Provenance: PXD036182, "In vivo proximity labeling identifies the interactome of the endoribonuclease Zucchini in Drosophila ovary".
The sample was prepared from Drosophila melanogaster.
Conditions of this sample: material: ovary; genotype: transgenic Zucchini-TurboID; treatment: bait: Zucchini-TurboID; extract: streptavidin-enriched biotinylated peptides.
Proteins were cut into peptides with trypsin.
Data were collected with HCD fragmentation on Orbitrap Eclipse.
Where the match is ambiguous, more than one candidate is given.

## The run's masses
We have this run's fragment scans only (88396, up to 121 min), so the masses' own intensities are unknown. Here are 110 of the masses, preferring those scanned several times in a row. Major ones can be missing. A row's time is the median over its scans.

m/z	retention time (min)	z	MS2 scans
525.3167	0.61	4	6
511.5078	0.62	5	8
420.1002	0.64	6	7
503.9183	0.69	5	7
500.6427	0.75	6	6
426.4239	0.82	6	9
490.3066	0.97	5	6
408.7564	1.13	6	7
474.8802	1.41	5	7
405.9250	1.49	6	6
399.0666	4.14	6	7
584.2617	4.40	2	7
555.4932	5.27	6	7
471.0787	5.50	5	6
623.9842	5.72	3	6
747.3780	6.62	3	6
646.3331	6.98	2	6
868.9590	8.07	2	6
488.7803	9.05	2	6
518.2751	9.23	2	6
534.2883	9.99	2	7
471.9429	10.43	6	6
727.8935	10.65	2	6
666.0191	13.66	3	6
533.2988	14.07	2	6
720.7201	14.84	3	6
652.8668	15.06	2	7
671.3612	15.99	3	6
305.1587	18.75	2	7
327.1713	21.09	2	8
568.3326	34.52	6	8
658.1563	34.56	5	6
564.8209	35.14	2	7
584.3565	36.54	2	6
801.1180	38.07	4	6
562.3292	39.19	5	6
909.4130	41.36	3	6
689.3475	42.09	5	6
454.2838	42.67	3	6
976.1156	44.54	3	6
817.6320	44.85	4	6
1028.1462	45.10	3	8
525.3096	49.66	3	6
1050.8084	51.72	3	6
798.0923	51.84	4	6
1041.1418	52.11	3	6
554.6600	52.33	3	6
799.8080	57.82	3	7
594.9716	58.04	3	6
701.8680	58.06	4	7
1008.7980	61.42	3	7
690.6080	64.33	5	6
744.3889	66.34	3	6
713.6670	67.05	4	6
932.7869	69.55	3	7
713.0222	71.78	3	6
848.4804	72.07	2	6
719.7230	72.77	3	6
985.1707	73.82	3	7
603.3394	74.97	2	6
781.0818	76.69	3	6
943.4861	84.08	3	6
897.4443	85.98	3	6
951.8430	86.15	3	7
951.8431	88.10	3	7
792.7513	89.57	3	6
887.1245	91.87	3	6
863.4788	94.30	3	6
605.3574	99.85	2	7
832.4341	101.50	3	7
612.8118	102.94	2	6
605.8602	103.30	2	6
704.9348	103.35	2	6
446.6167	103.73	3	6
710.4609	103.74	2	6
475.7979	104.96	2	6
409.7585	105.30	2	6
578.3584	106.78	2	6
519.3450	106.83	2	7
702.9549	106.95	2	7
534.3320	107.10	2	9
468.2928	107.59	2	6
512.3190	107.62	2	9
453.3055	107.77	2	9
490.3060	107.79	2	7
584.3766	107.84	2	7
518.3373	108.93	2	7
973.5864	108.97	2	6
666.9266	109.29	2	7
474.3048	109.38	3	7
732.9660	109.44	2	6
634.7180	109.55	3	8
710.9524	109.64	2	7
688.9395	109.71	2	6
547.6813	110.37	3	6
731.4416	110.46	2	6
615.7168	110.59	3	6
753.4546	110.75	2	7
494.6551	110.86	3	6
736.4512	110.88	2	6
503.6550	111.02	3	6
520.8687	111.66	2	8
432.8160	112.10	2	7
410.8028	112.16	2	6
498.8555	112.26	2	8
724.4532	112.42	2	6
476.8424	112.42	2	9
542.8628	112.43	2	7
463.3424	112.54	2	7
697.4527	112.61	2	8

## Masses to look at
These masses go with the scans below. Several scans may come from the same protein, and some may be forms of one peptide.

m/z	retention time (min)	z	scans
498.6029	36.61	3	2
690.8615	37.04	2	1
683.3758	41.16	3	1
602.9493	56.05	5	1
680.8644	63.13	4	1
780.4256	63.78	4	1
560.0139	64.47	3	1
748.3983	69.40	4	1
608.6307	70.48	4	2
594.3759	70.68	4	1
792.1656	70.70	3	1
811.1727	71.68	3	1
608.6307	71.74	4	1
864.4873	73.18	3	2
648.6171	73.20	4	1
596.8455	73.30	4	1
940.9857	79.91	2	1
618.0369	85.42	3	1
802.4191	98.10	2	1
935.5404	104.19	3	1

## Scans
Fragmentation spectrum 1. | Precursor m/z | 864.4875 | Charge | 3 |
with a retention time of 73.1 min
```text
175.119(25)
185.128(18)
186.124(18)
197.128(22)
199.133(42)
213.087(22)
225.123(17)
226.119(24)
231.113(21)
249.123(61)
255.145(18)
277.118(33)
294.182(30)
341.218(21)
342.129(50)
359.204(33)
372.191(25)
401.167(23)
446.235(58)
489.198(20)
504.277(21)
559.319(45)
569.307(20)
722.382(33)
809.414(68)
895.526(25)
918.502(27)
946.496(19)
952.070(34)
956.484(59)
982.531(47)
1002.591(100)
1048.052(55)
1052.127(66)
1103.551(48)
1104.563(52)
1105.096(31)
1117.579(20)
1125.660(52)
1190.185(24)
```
Candidate: DPEFVTLYEVQRLVSVGSIKLAK - 0.90
From: Coatomer subunit alpha (alphaCOP, O77285)
Annotation: 213.087 (b2), 342.129 (b3), 489.198 (b4), 895.526 (y16^2), 952.070 (y17^2), 1002.591 (y18^2), 1052.127 (y19^2), 1125.660 (y20^2), 1190.185 (y21^2)

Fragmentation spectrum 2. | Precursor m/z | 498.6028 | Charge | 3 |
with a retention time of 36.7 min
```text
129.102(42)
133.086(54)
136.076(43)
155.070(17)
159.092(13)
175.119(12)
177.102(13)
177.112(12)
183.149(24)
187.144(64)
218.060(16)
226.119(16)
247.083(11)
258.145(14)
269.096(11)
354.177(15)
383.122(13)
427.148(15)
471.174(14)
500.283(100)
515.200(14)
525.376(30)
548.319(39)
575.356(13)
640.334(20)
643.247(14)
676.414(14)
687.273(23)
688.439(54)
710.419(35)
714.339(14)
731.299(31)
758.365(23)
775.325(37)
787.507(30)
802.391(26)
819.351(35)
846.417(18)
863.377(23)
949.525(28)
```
Candidate: TIC[+57.0215]GISWKPLYR - 0.90
From: Coatomer subunit alpha (alphaCOP, O77285)
Annotation: 136.076 (imm. Y), 159.092 (imm. W), 175.119 (y1), 187.144 (a2), 258.145 (GIS internal), 548.319 (y4), 640.334 (y10^2), 676.414 (y5), 949.525 (y7)

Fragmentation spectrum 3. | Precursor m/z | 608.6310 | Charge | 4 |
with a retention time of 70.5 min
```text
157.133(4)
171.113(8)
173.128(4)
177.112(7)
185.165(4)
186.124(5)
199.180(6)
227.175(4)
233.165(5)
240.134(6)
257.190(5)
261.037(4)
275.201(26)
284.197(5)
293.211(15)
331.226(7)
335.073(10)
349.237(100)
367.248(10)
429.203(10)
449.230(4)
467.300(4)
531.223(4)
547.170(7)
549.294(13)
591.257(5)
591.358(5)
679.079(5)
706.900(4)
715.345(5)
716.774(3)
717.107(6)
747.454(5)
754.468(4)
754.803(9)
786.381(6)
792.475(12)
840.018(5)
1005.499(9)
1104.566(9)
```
Candidate: unassigned

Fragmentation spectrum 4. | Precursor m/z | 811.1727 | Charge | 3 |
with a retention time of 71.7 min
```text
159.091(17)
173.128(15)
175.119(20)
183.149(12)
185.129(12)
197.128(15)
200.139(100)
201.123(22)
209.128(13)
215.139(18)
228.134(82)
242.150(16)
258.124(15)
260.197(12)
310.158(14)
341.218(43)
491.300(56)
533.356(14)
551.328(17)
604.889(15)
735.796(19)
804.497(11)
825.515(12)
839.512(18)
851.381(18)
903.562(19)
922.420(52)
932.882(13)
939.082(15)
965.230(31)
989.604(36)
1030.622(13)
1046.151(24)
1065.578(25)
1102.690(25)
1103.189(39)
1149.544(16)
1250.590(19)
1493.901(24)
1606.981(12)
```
Candidate: [+57.0215]-AVLLTAKAIGLDLELRPINLLK - 0.35
From: MIP15314p (CG16936-RA, D2NUG2), if the peptide is right
Annotation: 185.129 (AI internal), 197.128 (LT-H2O internal), 200.139 (a2), 215.139 (LT internal), 228.134 (b2), 242.150 (AIG internal), 260.197 (y2), 341.218 (b3), 604.889 (y10^2), 825.515 (b8), 839.512 (y15^2), 903.562 (y16^2), 939.082 (y17^2), 989.604 (y18^2), 1046.151 (y19^2), 1102.690 (y20^2), 1103.189 (y20^2+i), 1493.901 (y13), 1606.981 (y14)

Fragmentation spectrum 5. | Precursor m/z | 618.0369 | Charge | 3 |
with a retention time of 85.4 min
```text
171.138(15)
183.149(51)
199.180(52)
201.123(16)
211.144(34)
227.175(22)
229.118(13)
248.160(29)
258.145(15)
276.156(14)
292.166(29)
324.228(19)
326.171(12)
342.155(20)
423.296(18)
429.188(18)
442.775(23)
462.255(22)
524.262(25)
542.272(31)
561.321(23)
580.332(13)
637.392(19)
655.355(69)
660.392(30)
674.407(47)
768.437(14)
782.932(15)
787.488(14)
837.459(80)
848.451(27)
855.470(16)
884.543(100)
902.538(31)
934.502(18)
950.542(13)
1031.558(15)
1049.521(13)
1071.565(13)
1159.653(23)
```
Candidate: [+57.0215]-FHSILISIPLLVVDTK - 0.55 or FH[+57.0215]SILISIPLLVVDTK - 0.15
The peaks do not settle the modification site.
From: Coatomer subunit alpha (alphaCOP, O77285), if the peptide is right
Annotation, assuming the first: 183.149 (IP-CO internal), 199.180 (IL-CO internal), 201.123 (SI internal), 211.144 (IP internal), 227.175 (IL internal), 248.160 (y2), 324.228 (IPL internal), 342.155 (b2), 423.296 (PLLV internal), 429.188 (b3), 442.775 (y8^2), 462.255 (y4), 524.262 (b4-H2O), 542.272 (b4), 561.321 (y5), 637.392 (b11-H2O^2), 655.355 (b5), 674.407 (y6), 768.437 (b6), 787.488 (y7), 837.459 (b7-H2O), 855.470 (b7), 884.543 (y8), 950.542 (b8-H2O)

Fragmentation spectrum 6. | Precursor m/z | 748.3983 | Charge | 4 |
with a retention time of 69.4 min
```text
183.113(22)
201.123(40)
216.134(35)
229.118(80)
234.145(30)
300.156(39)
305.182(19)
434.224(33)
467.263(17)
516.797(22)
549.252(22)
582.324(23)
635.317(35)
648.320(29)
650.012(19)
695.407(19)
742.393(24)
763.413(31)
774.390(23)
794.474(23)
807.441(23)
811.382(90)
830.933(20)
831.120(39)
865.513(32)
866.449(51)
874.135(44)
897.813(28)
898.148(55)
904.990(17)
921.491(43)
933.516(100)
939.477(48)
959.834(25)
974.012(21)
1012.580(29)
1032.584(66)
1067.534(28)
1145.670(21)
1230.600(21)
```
Candidate: LDAAEAQQLLRIC[+57.0215]AEYIVGLKMETVR - 0.90
From: Coatomer subunit alpha (alphaCOP, O77285)
Annotation: 201.123 (a2), 229.118 (b2), 300.156 (b3), 467.263 (y8^2), 516.797 (y9^2), 635.317 (y5), 763.413 (y6), 807.441 (y20^3), 831.120 (y21^3), 874.135 (y22^3), 897.813 (y23^3), 898.148 (y23^3+i), 921.491 (y24^3), 933.516 (y8), 959.834 (y25^3), 1032.584 (y9), 1145.670 (y10)

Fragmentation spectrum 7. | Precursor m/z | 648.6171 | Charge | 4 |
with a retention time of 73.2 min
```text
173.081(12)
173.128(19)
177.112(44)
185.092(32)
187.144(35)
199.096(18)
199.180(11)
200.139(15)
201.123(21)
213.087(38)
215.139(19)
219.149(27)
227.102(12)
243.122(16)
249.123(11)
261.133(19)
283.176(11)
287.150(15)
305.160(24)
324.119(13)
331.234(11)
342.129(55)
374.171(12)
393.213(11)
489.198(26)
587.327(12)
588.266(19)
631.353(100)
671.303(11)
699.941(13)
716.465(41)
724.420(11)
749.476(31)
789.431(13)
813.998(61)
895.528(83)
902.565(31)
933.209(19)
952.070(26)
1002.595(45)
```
Same neutral mass as scan 1, at another charge and at about the same time. Shared peaks include scan 1's b2, b3, b4, y16^2, y17^2 and y18^2.
Candidate: DPEFVTLYEVQRLVSVGSIKLAK - 0.99
From: Coatomer subunit alpha (alphaCOP, O77285)
Annotation: 185.092 (a2), 187.144 (TL-CO internal), 200.139 (y2-H2O), 201.123 (y2-NH3), 213.087 (b2), 215.139 (TL internal), 227.102 (PE internal), 324.119 (b3-H2O), 331.234 (y3), 342.129 (b3), 374.171 (PEF internal), 489.198 (b4), 588.266 (b5), 671.303 (b6-H2O), 699.941 (y13^2), 716.465 (y7), 749.476 (y14^2), 813.998 (y15^2), 895.528 (y16^2), 902.565 (y9), 952.070 (y17^2), 1002.595 (y18^2)

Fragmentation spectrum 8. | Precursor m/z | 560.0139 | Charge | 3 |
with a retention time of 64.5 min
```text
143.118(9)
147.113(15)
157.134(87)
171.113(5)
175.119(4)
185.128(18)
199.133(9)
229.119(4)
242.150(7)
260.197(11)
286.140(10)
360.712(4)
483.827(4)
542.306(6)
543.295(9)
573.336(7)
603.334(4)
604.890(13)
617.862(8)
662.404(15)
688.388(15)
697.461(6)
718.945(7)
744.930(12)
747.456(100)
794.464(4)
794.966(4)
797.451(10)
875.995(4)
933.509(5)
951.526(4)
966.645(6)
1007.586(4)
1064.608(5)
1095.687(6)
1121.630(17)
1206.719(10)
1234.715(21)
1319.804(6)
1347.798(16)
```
Candidate: AIGLDLELRPINLLK - 0.99
From: MIP15314p (CG16936-RA, D2NUG2)
Annotation: 143.118 (IG-CO internal), 147.113 (y1), 157.134 (a2), 171.113 (IG internal), 185.128 (b2), 229.119 (LD internal), 242.150 (b3), 260.197 (y2), 286.140 (GLD internal), 483.827 (y8^2), 604.890 (y10^2), 662.404 (y11^2), 697.461 (y6), 718.945 (y12^2), 747.456 (y13^2), 966.645 (y8), 1095.687 (y9)

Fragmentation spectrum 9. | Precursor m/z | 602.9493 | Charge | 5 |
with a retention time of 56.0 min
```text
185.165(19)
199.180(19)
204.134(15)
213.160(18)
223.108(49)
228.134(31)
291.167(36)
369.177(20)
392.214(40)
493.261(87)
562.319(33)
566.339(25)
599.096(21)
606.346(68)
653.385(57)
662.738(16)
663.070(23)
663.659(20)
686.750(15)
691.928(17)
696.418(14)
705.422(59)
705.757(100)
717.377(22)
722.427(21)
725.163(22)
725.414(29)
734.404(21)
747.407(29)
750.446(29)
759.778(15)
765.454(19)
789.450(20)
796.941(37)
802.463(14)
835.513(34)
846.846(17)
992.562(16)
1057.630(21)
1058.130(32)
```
Candidate: LQRPAVGIKLNDLVARLQAGYQLTTSGK - 0.99
From: Coatomer subunit alpha (alphaCOP, O77285)
Annotation: 185.165 (LV-CO internal), 204.134 (y2), 213.160 (LV internal), 228.134 (LN internal), 291.167 (y3), 392.214 (y4), 493.261 (y5), 566.339 (b5), 606.346 (y6), 653.385 (b12^2), 662.738 (b18^3), 663.070 (b18^3+i), 705.422 (b20^3), 705.757 (b20^3+i), 717.377 (y7-NH3), 722.427 (b7), 734.404 (y7), 747.407 (y14^2), 759.778 (b21^3), 796.941 (y15^2), 802.463 (b22^3), 835.513 (b8), 1057.630 (b20^2), 1058.130 (b20^2+i)

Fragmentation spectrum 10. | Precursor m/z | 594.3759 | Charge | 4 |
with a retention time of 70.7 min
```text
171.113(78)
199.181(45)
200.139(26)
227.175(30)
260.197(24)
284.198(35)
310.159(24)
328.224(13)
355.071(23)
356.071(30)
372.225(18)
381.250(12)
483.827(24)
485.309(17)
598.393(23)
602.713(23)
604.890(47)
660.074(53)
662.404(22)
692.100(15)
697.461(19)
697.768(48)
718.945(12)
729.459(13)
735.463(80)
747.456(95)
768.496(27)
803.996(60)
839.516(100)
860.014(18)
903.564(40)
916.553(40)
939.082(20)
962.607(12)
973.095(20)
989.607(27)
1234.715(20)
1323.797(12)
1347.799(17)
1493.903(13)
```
Compared with scan 8, this peptide measures about 696.45 Da heavier. Recurring here: that scan's y2, y8^2, y10^2, y11^2, y12^2 and y13^2.
Candidate: AVLLTAKAIGLDLELRPINLLK - 0.99
From: MIP15314p (CG16936-RA, D2NUG2)
Annotation: 171.113 (b2), 199.181 (LL-CO internal), 200.139 (AK internal), 227.175 (LL internal), 260.197 (y2), 284.198 (b3), 328.224 (LLT internal), 372.225 (TAKA internal), 483.827 (y8^2), 602.713 (y16^3), 604.890 (y10^2), 660.074 (y18^3), 662.404 (y11^2), 697.461 (b7), 697.768 (y19^3), 718.945 (y12^2), 735.463 (y20^3), 747.456 (y13^2), 768.496 (b8), 803.996 (y14^2), 839.516 (b16^2), 903.564 (y16^2), 939.082 (y17^2), 989.607 (y18^2), 1323.797 (y11), 1493.903 (y13)

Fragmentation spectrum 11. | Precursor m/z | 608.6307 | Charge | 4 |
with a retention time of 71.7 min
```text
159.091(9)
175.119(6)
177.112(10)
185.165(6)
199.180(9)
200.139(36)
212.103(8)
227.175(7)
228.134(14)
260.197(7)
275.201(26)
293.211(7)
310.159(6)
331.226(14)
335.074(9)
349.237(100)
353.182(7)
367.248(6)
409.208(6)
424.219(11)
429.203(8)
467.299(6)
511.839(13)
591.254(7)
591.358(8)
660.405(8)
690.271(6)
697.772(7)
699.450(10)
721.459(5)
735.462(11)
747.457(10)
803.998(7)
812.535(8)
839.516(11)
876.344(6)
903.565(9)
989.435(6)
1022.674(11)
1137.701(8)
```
Candidate: [+57.0215]-AVLLTAKAIGLDLELRPINLLK - 0.35
From: MIP15314p (CG16936-RA, D2NUG2), if the peptide is right
Annotation: 199.180 (LL-CO internal), 200.139 (a2), 227.175 (LL internal), 228.134 (b2), 260.197 (y2), 349.237 (y6^2), 367.248 (LRP internal), 660.405 (b13-NH3^2), 697.772 (y19^3), 735.462 (y20^3), 747.457 (y13^2), 803.998 (y14^2), 839.516 (y15^2), 903.565 (y16^2)

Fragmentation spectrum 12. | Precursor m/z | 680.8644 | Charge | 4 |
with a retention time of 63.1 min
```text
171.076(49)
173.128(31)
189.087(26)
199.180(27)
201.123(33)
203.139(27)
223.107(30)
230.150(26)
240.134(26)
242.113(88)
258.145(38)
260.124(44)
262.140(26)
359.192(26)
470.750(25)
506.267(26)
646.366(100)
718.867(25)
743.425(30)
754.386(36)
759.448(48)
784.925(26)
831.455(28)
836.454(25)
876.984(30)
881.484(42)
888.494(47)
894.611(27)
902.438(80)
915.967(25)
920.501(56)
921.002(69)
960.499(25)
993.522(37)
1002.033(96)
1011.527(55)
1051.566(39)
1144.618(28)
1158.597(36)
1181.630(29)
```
Candidate: TRFGLALEC[+57.0215]GNIEIALEAAKALDDK with an M+2 precursor - 0.90
From: Coatomer subunit alpha (alphaCOP, O77285)
Annotation: 189.087 (y3^2), 262.140 (y2), 646.366 (b6), 759.448 (b7), 831.455 (y8), 888.494 (b8), 915.967 (y17^2), 960.499 (y9), 1144.618 (y11)

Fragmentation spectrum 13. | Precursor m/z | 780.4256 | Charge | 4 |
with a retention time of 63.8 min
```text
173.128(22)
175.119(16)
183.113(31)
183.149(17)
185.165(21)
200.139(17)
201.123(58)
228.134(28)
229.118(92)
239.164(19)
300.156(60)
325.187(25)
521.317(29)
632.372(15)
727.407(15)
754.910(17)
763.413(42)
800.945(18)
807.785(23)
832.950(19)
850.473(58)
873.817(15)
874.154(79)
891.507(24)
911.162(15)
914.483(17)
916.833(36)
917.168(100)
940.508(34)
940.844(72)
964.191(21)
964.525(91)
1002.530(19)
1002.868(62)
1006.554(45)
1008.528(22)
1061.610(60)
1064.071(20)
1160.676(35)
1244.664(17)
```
Relative to scan 6, the neutral mass is about 128.11 Da heavier. The peaks in common include that scan's b2 and b3. Moved by the same mass, divided by the ion's charge: scan 6's y5 to 763.413 (y6 here), y6 to 891.507 (y7 here), y8 to 1061.610 (y9 here), y9 to 1160.676 (y10 here), y21^3 to 873.817 (y22^3 here).
Candidate: LDAAEAQQLLRIC[+57.0215]AEYIVGLKMETVRK - 0.90
From: Coatomer subunit alpha (alphaCOP, O77285)
Annotation: 201.123 (a2), 229.118 (b2), 300.156 (b3), 632.372 (y5), 763.413 (y6), 873.817 (y22^3), 891.507 (y7), 916.833 (y23^3), 917.168 (y23^3+i), 940.508 (y24^3), 940.844 (y24^3+i), 964.191 (y25^3), 1002.530 (y26^3), 1002.868 (y26^3+i), 1061.610 (y9), 1160.676 (y10)

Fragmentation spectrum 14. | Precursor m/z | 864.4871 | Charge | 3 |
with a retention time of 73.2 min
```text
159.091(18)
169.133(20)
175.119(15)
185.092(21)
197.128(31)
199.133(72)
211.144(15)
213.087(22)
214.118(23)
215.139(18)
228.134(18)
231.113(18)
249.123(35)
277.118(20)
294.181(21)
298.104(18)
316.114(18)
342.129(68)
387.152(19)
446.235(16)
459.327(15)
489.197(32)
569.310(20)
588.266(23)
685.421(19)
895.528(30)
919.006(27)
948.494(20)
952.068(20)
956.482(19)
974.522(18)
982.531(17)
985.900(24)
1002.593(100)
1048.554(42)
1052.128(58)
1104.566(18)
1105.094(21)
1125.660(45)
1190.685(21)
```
The same neutral mass as scan 7, in a different charge state and at about the same time. Shared peaks include scan 7's b2, b3, b4, b5, y16^2, y17^2 and y18^2.
Candidate: DPEFVTLYEVQRLVSVGSIKLAK - 0.90
From: Coatomer subunit alpha (alphaCOP, O77285)
Annotation: 185.092 (a2), 213.087 (b2), 342.129 (b3), 459.327 (y4), 489.197 (b4), 588.266 (b5), 895.528 (y16^2), 952.068 (y17^2), 1002.593 (y18^2), 1052.128 (y19^2), 1125.660 (y20^2)

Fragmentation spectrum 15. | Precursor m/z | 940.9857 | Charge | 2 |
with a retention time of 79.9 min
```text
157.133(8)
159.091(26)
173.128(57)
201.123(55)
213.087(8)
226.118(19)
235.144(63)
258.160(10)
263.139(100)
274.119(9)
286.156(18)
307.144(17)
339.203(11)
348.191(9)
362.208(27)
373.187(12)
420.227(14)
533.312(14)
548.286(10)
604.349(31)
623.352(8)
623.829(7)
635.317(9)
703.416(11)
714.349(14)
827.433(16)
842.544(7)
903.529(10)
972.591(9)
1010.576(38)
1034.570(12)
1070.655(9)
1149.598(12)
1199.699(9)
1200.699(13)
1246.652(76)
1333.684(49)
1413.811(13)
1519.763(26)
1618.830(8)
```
Candidate: YVVWSPDMSLVALLC[+57.0215]K - 0.99
From: Coatomer subunit alpha (alphaCOP, O77285)
Annotation: 159.091 (imm. W), 173.128 (SL-CO internal), 201.123 (SL internal), 213.087 (PD internal), 235.144 (a2), 258.160 (VW-CO internal), 263.139 (b2), 274.119 (WS internal), 286.156 (VW internal), 307.144 (y2), 362.208 (b3), 373.187 (VWS internal), 420.227 (y3), 533.312 (y4), 548.286 (b4), 604.349 (y5), 623.829 (y11^2), 635.317 (b5), 703.416 (y6), 903.529 (y8), 1034.570 (y9), 1149.598 (y10), 1246.652 (y11), 1333.684 (y12), 1519.763 (y13), 1618.830 (y14)

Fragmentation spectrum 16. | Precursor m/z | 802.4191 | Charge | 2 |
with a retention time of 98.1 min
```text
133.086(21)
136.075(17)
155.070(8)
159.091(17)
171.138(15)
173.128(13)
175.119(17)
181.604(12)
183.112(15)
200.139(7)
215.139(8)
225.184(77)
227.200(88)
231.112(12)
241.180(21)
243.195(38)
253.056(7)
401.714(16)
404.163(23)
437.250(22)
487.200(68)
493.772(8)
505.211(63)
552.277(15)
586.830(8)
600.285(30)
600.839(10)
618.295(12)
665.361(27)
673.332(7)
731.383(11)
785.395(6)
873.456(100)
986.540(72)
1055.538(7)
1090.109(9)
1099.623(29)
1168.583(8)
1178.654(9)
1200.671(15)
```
Candidate: C[+39.9949]IFTLLAHLDYVR - 0.70
From: Coatomer subunit alpha (alphaCOP, O77285), if the peptide is right
Annotation: 136.075 (imm. Y), 175.119 (y1), 215.139 (TL internal), 401.714 (y6^2), 404.163 (b3), 437.250 (y3), 487.200 (b4-H2O), 493.772 (y8^2), 505.211 (b4), 552.277 (y4), 600.285 (b5-H2O), 600.839 (y10^2), 618.295 (b5), 665.361 (y5), 731.383 (b6), 785.395 (y6-NH3), 873.456 (y7), 986.540 (y8), 1099.623 (y9), 1200.671 (y10)

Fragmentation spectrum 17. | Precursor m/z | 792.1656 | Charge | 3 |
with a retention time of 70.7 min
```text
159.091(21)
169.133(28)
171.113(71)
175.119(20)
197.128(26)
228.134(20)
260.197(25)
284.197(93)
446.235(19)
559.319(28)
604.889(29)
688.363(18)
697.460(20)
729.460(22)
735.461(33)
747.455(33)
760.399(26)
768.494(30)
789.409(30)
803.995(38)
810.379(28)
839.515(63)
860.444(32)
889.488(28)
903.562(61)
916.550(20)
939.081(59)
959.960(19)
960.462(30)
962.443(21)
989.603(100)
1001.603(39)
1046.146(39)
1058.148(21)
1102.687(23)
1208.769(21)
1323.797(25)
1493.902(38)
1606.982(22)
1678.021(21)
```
Same neutral mass as scan 10, in a different charge state and at about the same time. The peaks in common include scan 10's y11, y13, y13^2, y14^2, y16^2, y17^2, y18^2 and y20^3.
Candidate: AVLLTAKAIGLDLELRPINLLK - 0.99
From: MIP15314p (CG16936-RA, D2NUG2)
Annotation: 171.113 (b2), 228.134 (IN internal), 260.197 (y2), 284.197 (b3), 604.889 (y10^2), 697.460 (b7), 735.461 (y20^3), 747.455 (y13^2), 768.494 (b8), 803.995 (y14^2), 839.515 (b16^2), 903.562 (y16^2), 939.081 (y17^2), 989.603 (y18^2), 1001.603 (b19^2), 1046.146 (y19^2), 1058.148 (b20^2), 1102.687 (y20^2), 1208.769 (y10), 1323.797 (y11), 1493.902 (y13), 1606.982 (y14), 1678.021 (b16)
Likely co-fragmented peptide: KQFGDAIYNFQSMQHQIATVATEIEAAR (4+, m/z 792.64): 175.119 (y1), 446.235 (y4), 559.319 (y5), 688.363 (y6), 760.399 (b7), 789.409 (y7), 860.444 (y8)

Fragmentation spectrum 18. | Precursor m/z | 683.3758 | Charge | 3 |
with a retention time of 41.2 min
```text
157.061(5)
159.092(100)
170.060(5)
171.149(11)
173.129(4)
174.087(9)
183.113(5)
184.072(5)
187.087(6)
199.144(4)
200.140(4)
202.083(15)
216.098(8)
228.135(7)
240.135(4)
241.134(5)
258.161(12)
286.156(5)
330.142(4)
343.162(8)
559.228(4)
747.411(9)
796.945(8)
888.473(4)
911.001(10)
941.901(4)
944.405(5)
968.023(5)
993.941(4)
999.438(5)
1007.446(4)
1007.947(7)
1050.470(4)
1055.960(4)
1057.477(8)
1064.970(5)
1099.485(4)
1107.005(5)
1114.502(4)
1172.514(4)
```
Candidate: LNDLVARLQAGYQLTTSGK - 0.90
From: Coatomer subunit alpha (alphaCOP, O77285)
Annotation: 200.140 (a2), 228.135 (b2), 343.162 (b3), 747.411 (y14^2), 796.945 (y15^2), 911.001 (y17^2), 968.023 (y18^2)

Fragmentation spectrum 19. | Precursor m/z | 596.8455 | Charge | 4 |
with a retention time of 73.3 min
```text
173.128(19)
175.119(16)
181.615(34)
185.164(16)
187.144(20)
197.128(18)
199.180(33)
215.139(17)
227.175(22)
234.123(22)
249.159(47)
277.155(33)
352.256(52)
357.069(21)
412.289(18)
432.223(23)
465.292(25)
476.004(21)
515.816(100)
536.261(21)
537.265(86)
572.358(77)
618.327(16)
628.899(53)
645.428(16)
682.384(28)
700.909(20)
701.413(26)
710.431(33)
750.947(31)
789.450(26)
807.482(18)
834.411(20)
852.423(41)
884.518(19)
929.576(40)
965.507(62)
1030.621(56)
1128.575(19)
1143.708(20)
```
Candidate: NFDKLSFLYLITGNLEKLKK - 0.90
From: Coatomer subunit alpha (alphaCOP, O77285)
Annotation: 187.144 (IT-CO internal), 197.128 (IT-H2O internal), 199.180 (LI-CO internal), 215.139 (IT internal), 227.175 (LI internal), 234.123 (a2), 249.159 (LY-CO internal), 277.155 (LY internal), 465.292 (y8^2), 515.816 (y9^2), 572.358 (y10^2), 618.327 (b5), 628.899 (y11^2), 645.428 (y5), 710.431 (y12^2), 834.411 (b7-H2O), 852.423 (b7), 929.576 (y8), 965.507 (b8), 1030.621 (y9), 1128.575 (b9), 1143.708 (y10)

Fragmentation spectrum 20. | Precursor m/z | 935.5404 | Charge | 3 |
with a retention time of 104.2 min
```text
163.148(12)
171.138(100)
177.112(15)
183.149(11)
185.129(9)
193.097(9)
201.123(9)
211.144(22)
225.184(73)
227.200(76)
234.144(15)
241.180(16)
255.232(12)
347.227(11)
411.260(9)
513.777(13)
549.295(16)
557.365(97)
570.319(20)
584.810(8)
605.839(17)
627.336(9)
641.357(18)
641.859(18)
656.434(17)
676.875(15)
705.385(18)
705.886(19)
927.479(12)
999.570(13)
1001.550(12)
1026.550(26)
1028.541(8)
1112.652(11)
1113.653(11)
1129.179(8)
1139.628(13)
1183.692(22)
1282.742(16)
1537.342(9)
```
Candidate: ALGGGMRQVGVLAAAGLVALDEVVPLLSK - 0.99
From: LD34157p (Dmel\CG10184, Q9VCK6)
Annotation: 183.149 (PL-CO internal), 185.129 (b2), 201.123 (LS internal), 211.144 (PL internal), 234.144 (y2), 347.227 (y3), 411.260 (PLLS internal), 513.777 (b11^2), 557.365 (y5), 570.319 (b12^2), 605.839 (b13^2), 641.357 (b14^2), 641.859 (b14^2+i), 656.434 (y6), 676.875 (b15^2), 705.385 (b16^2), 705.886 (b16^2+i), 927.479 (b10), 999.570 (y9), 1026.550 (b11), 1112.652 (y10), 1113.653 (y10+i), 1139.628 (b12), 1183.692 (y11)

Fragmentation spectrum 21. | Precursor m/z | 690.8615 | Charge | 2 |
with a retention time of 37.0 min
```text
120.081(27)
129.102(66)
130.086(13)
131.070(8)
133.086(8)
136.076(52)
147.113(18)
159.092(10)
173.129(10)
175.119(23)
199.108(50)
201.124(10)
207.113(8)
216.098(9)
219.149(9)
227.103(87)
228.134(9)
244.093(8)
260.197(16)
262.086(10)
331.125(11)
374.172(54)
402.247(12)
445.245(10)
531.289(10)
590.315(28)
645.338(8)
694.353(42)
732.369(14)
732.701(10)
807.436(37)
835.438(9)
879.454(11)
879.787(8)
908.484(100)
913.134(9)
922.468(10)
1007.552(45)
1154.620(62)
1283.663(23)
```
Candidate: PEFVTLYEVQR - 0.99
From: Coatomer subunit alpha (alphaCOP, O77285)
Annotation: 120.081 (imm. F), 136.076 (imm. Y), 173.129 (VT-CO internal), 175.119 (y1), 199.108 (a2), 201.124 (VT internal), 227.103 (b2), 228.134 (VQ internal), 374.172 (b3), 402.247 (y3), 531.289 (y4), 694.353 (y5), 807.436 (y6), 908.484 (y7), 1007.552 (y8), 1154.620 (y9), 1283.663 (y10)

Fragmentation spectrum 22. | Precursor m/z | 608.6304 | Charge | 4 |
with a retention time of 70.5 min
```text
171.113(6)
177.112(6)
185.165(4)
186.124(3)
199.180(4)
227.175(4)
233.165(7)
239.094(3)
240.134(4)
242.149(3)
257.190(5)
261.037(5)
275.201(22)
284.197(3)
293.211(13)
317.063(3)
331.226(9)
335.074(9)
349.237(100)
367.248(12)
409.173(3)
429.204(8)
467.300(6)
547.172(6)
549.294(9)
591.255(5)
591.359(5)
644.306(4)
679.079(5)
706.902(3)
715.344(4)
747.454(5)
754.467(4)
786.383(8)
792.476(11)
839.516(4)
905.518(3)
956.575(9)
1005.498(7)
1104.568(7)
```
Candidate: AVLLTAK[+57.0215]AIGLDLELRPINLLK - 0.35
From: MIP15314p (CG16936-RA, D2NUG2), if the peptide is right
Annotation: 171.113 (b2), 242.149 (AIG internal), 284.197 (b3), 349.237 (y6^2), 367.248 (LRP internal), 679.079 (y18^3), 747.454 (y13^2), 839.516 (y15^2)

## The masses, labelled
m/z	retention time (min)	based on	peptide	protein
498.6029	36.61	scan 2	TIC[+57.0215]GISWKPLYR	alphaCOP
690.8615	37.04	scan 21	PEFVTLYEVQR	alphaCOP
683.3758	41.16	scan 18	LNDLVARLQAGYQLTTSGK	alphaCOP
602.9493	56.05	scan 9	LQRPAVGIKLNDLVARLQAGYQLTTSGK	alphaCOP
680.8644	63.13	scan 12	TRFGLALEC[+57.0215]GNIEIALEAAKALDDK with an M+2 precursor	alphaCOP
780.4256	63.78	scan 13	LDAAEAQQLLRIC[+57.0215]AEYIVGLKMETVRK	alphaCOP
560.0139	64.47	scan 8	AIGLDLELRPINLLK	MIP15314p (D2NUG2)
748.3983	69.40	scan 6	LDAAEAQQLLRIC[+57.0215]AEYIVGLKMETVR	alphaCOP
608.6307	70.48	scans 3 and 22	AVLLTAK[+57.0215]AIGLDLELRPINLLK (only a guess)	MIP15314p (D2NUG2), if the peptide is right
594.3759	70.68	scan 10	AVLLTAKAIGLDLELRPINLLK	MIP15314p (D2NUG2)
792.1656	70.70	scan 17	AVLLTAKAIGLDLELRPINLLK	MIP15314p (D2NUG2)
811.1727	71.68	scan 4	[+57.0215]-AVLLTAKAIGLDLELRPINLLK (only a guess)	MIP15314p (D2NUG2), if the peptide is right
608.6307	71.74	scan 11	[+57.0215]-AVLLTAKAIGLDLELRPINLLK (only a guess)	MIP15314p (D2NUG2), if the peptide is right
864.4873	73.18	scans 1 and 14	DPEFVTLYEVQRLVSVGSIKLAK	alphaCOP
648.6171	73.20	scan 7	DPEFVTLYEVQRLVSVGSIKLAK	alphaCOP
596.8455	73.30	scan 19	NFDKLSFLYLITGNLEKLKK	alphaCOP
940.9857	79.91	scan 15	YVVWSPDMSLVALLC[+57.0215]K	alphaCOP
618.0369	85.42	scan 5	[+57.0215]-FHSILISIPLLVVDTK (uncertain)	alphaCOP, if the peptide is right
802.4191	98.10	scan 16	C[+39.9949]IFTLLAHLDYVR (uncertain)	alphaCOP, if the peptide is right
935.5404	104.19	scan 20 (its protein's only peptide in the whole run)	ALGGGMRQVGVLAAAGLVALDEVVPLLSK	LD34157p (Q9VCK6) (rests on one peptide)

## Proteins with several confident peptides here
- Scans 1, 2, 6, 7, 9, 12, 13, 14, 15, 18, 19 and 21: 10 peptides of Coatomer subunit alpha (alphaCOP, O77285). These scans cover residues 467-489, 492-507, 646-670, 698-717, 1004-1031, 1055-1081 and 1177-1188 of its 1234 residues. Scans 5 and 16 may belong here too.
- Scans 8, 10 and 17: 2 peptides of MIP15314p (CG16936-RA, D2NUG2). These scans cover residues 34-55 of its 240 residues. Scans 4, 11 and 22 may belong here too.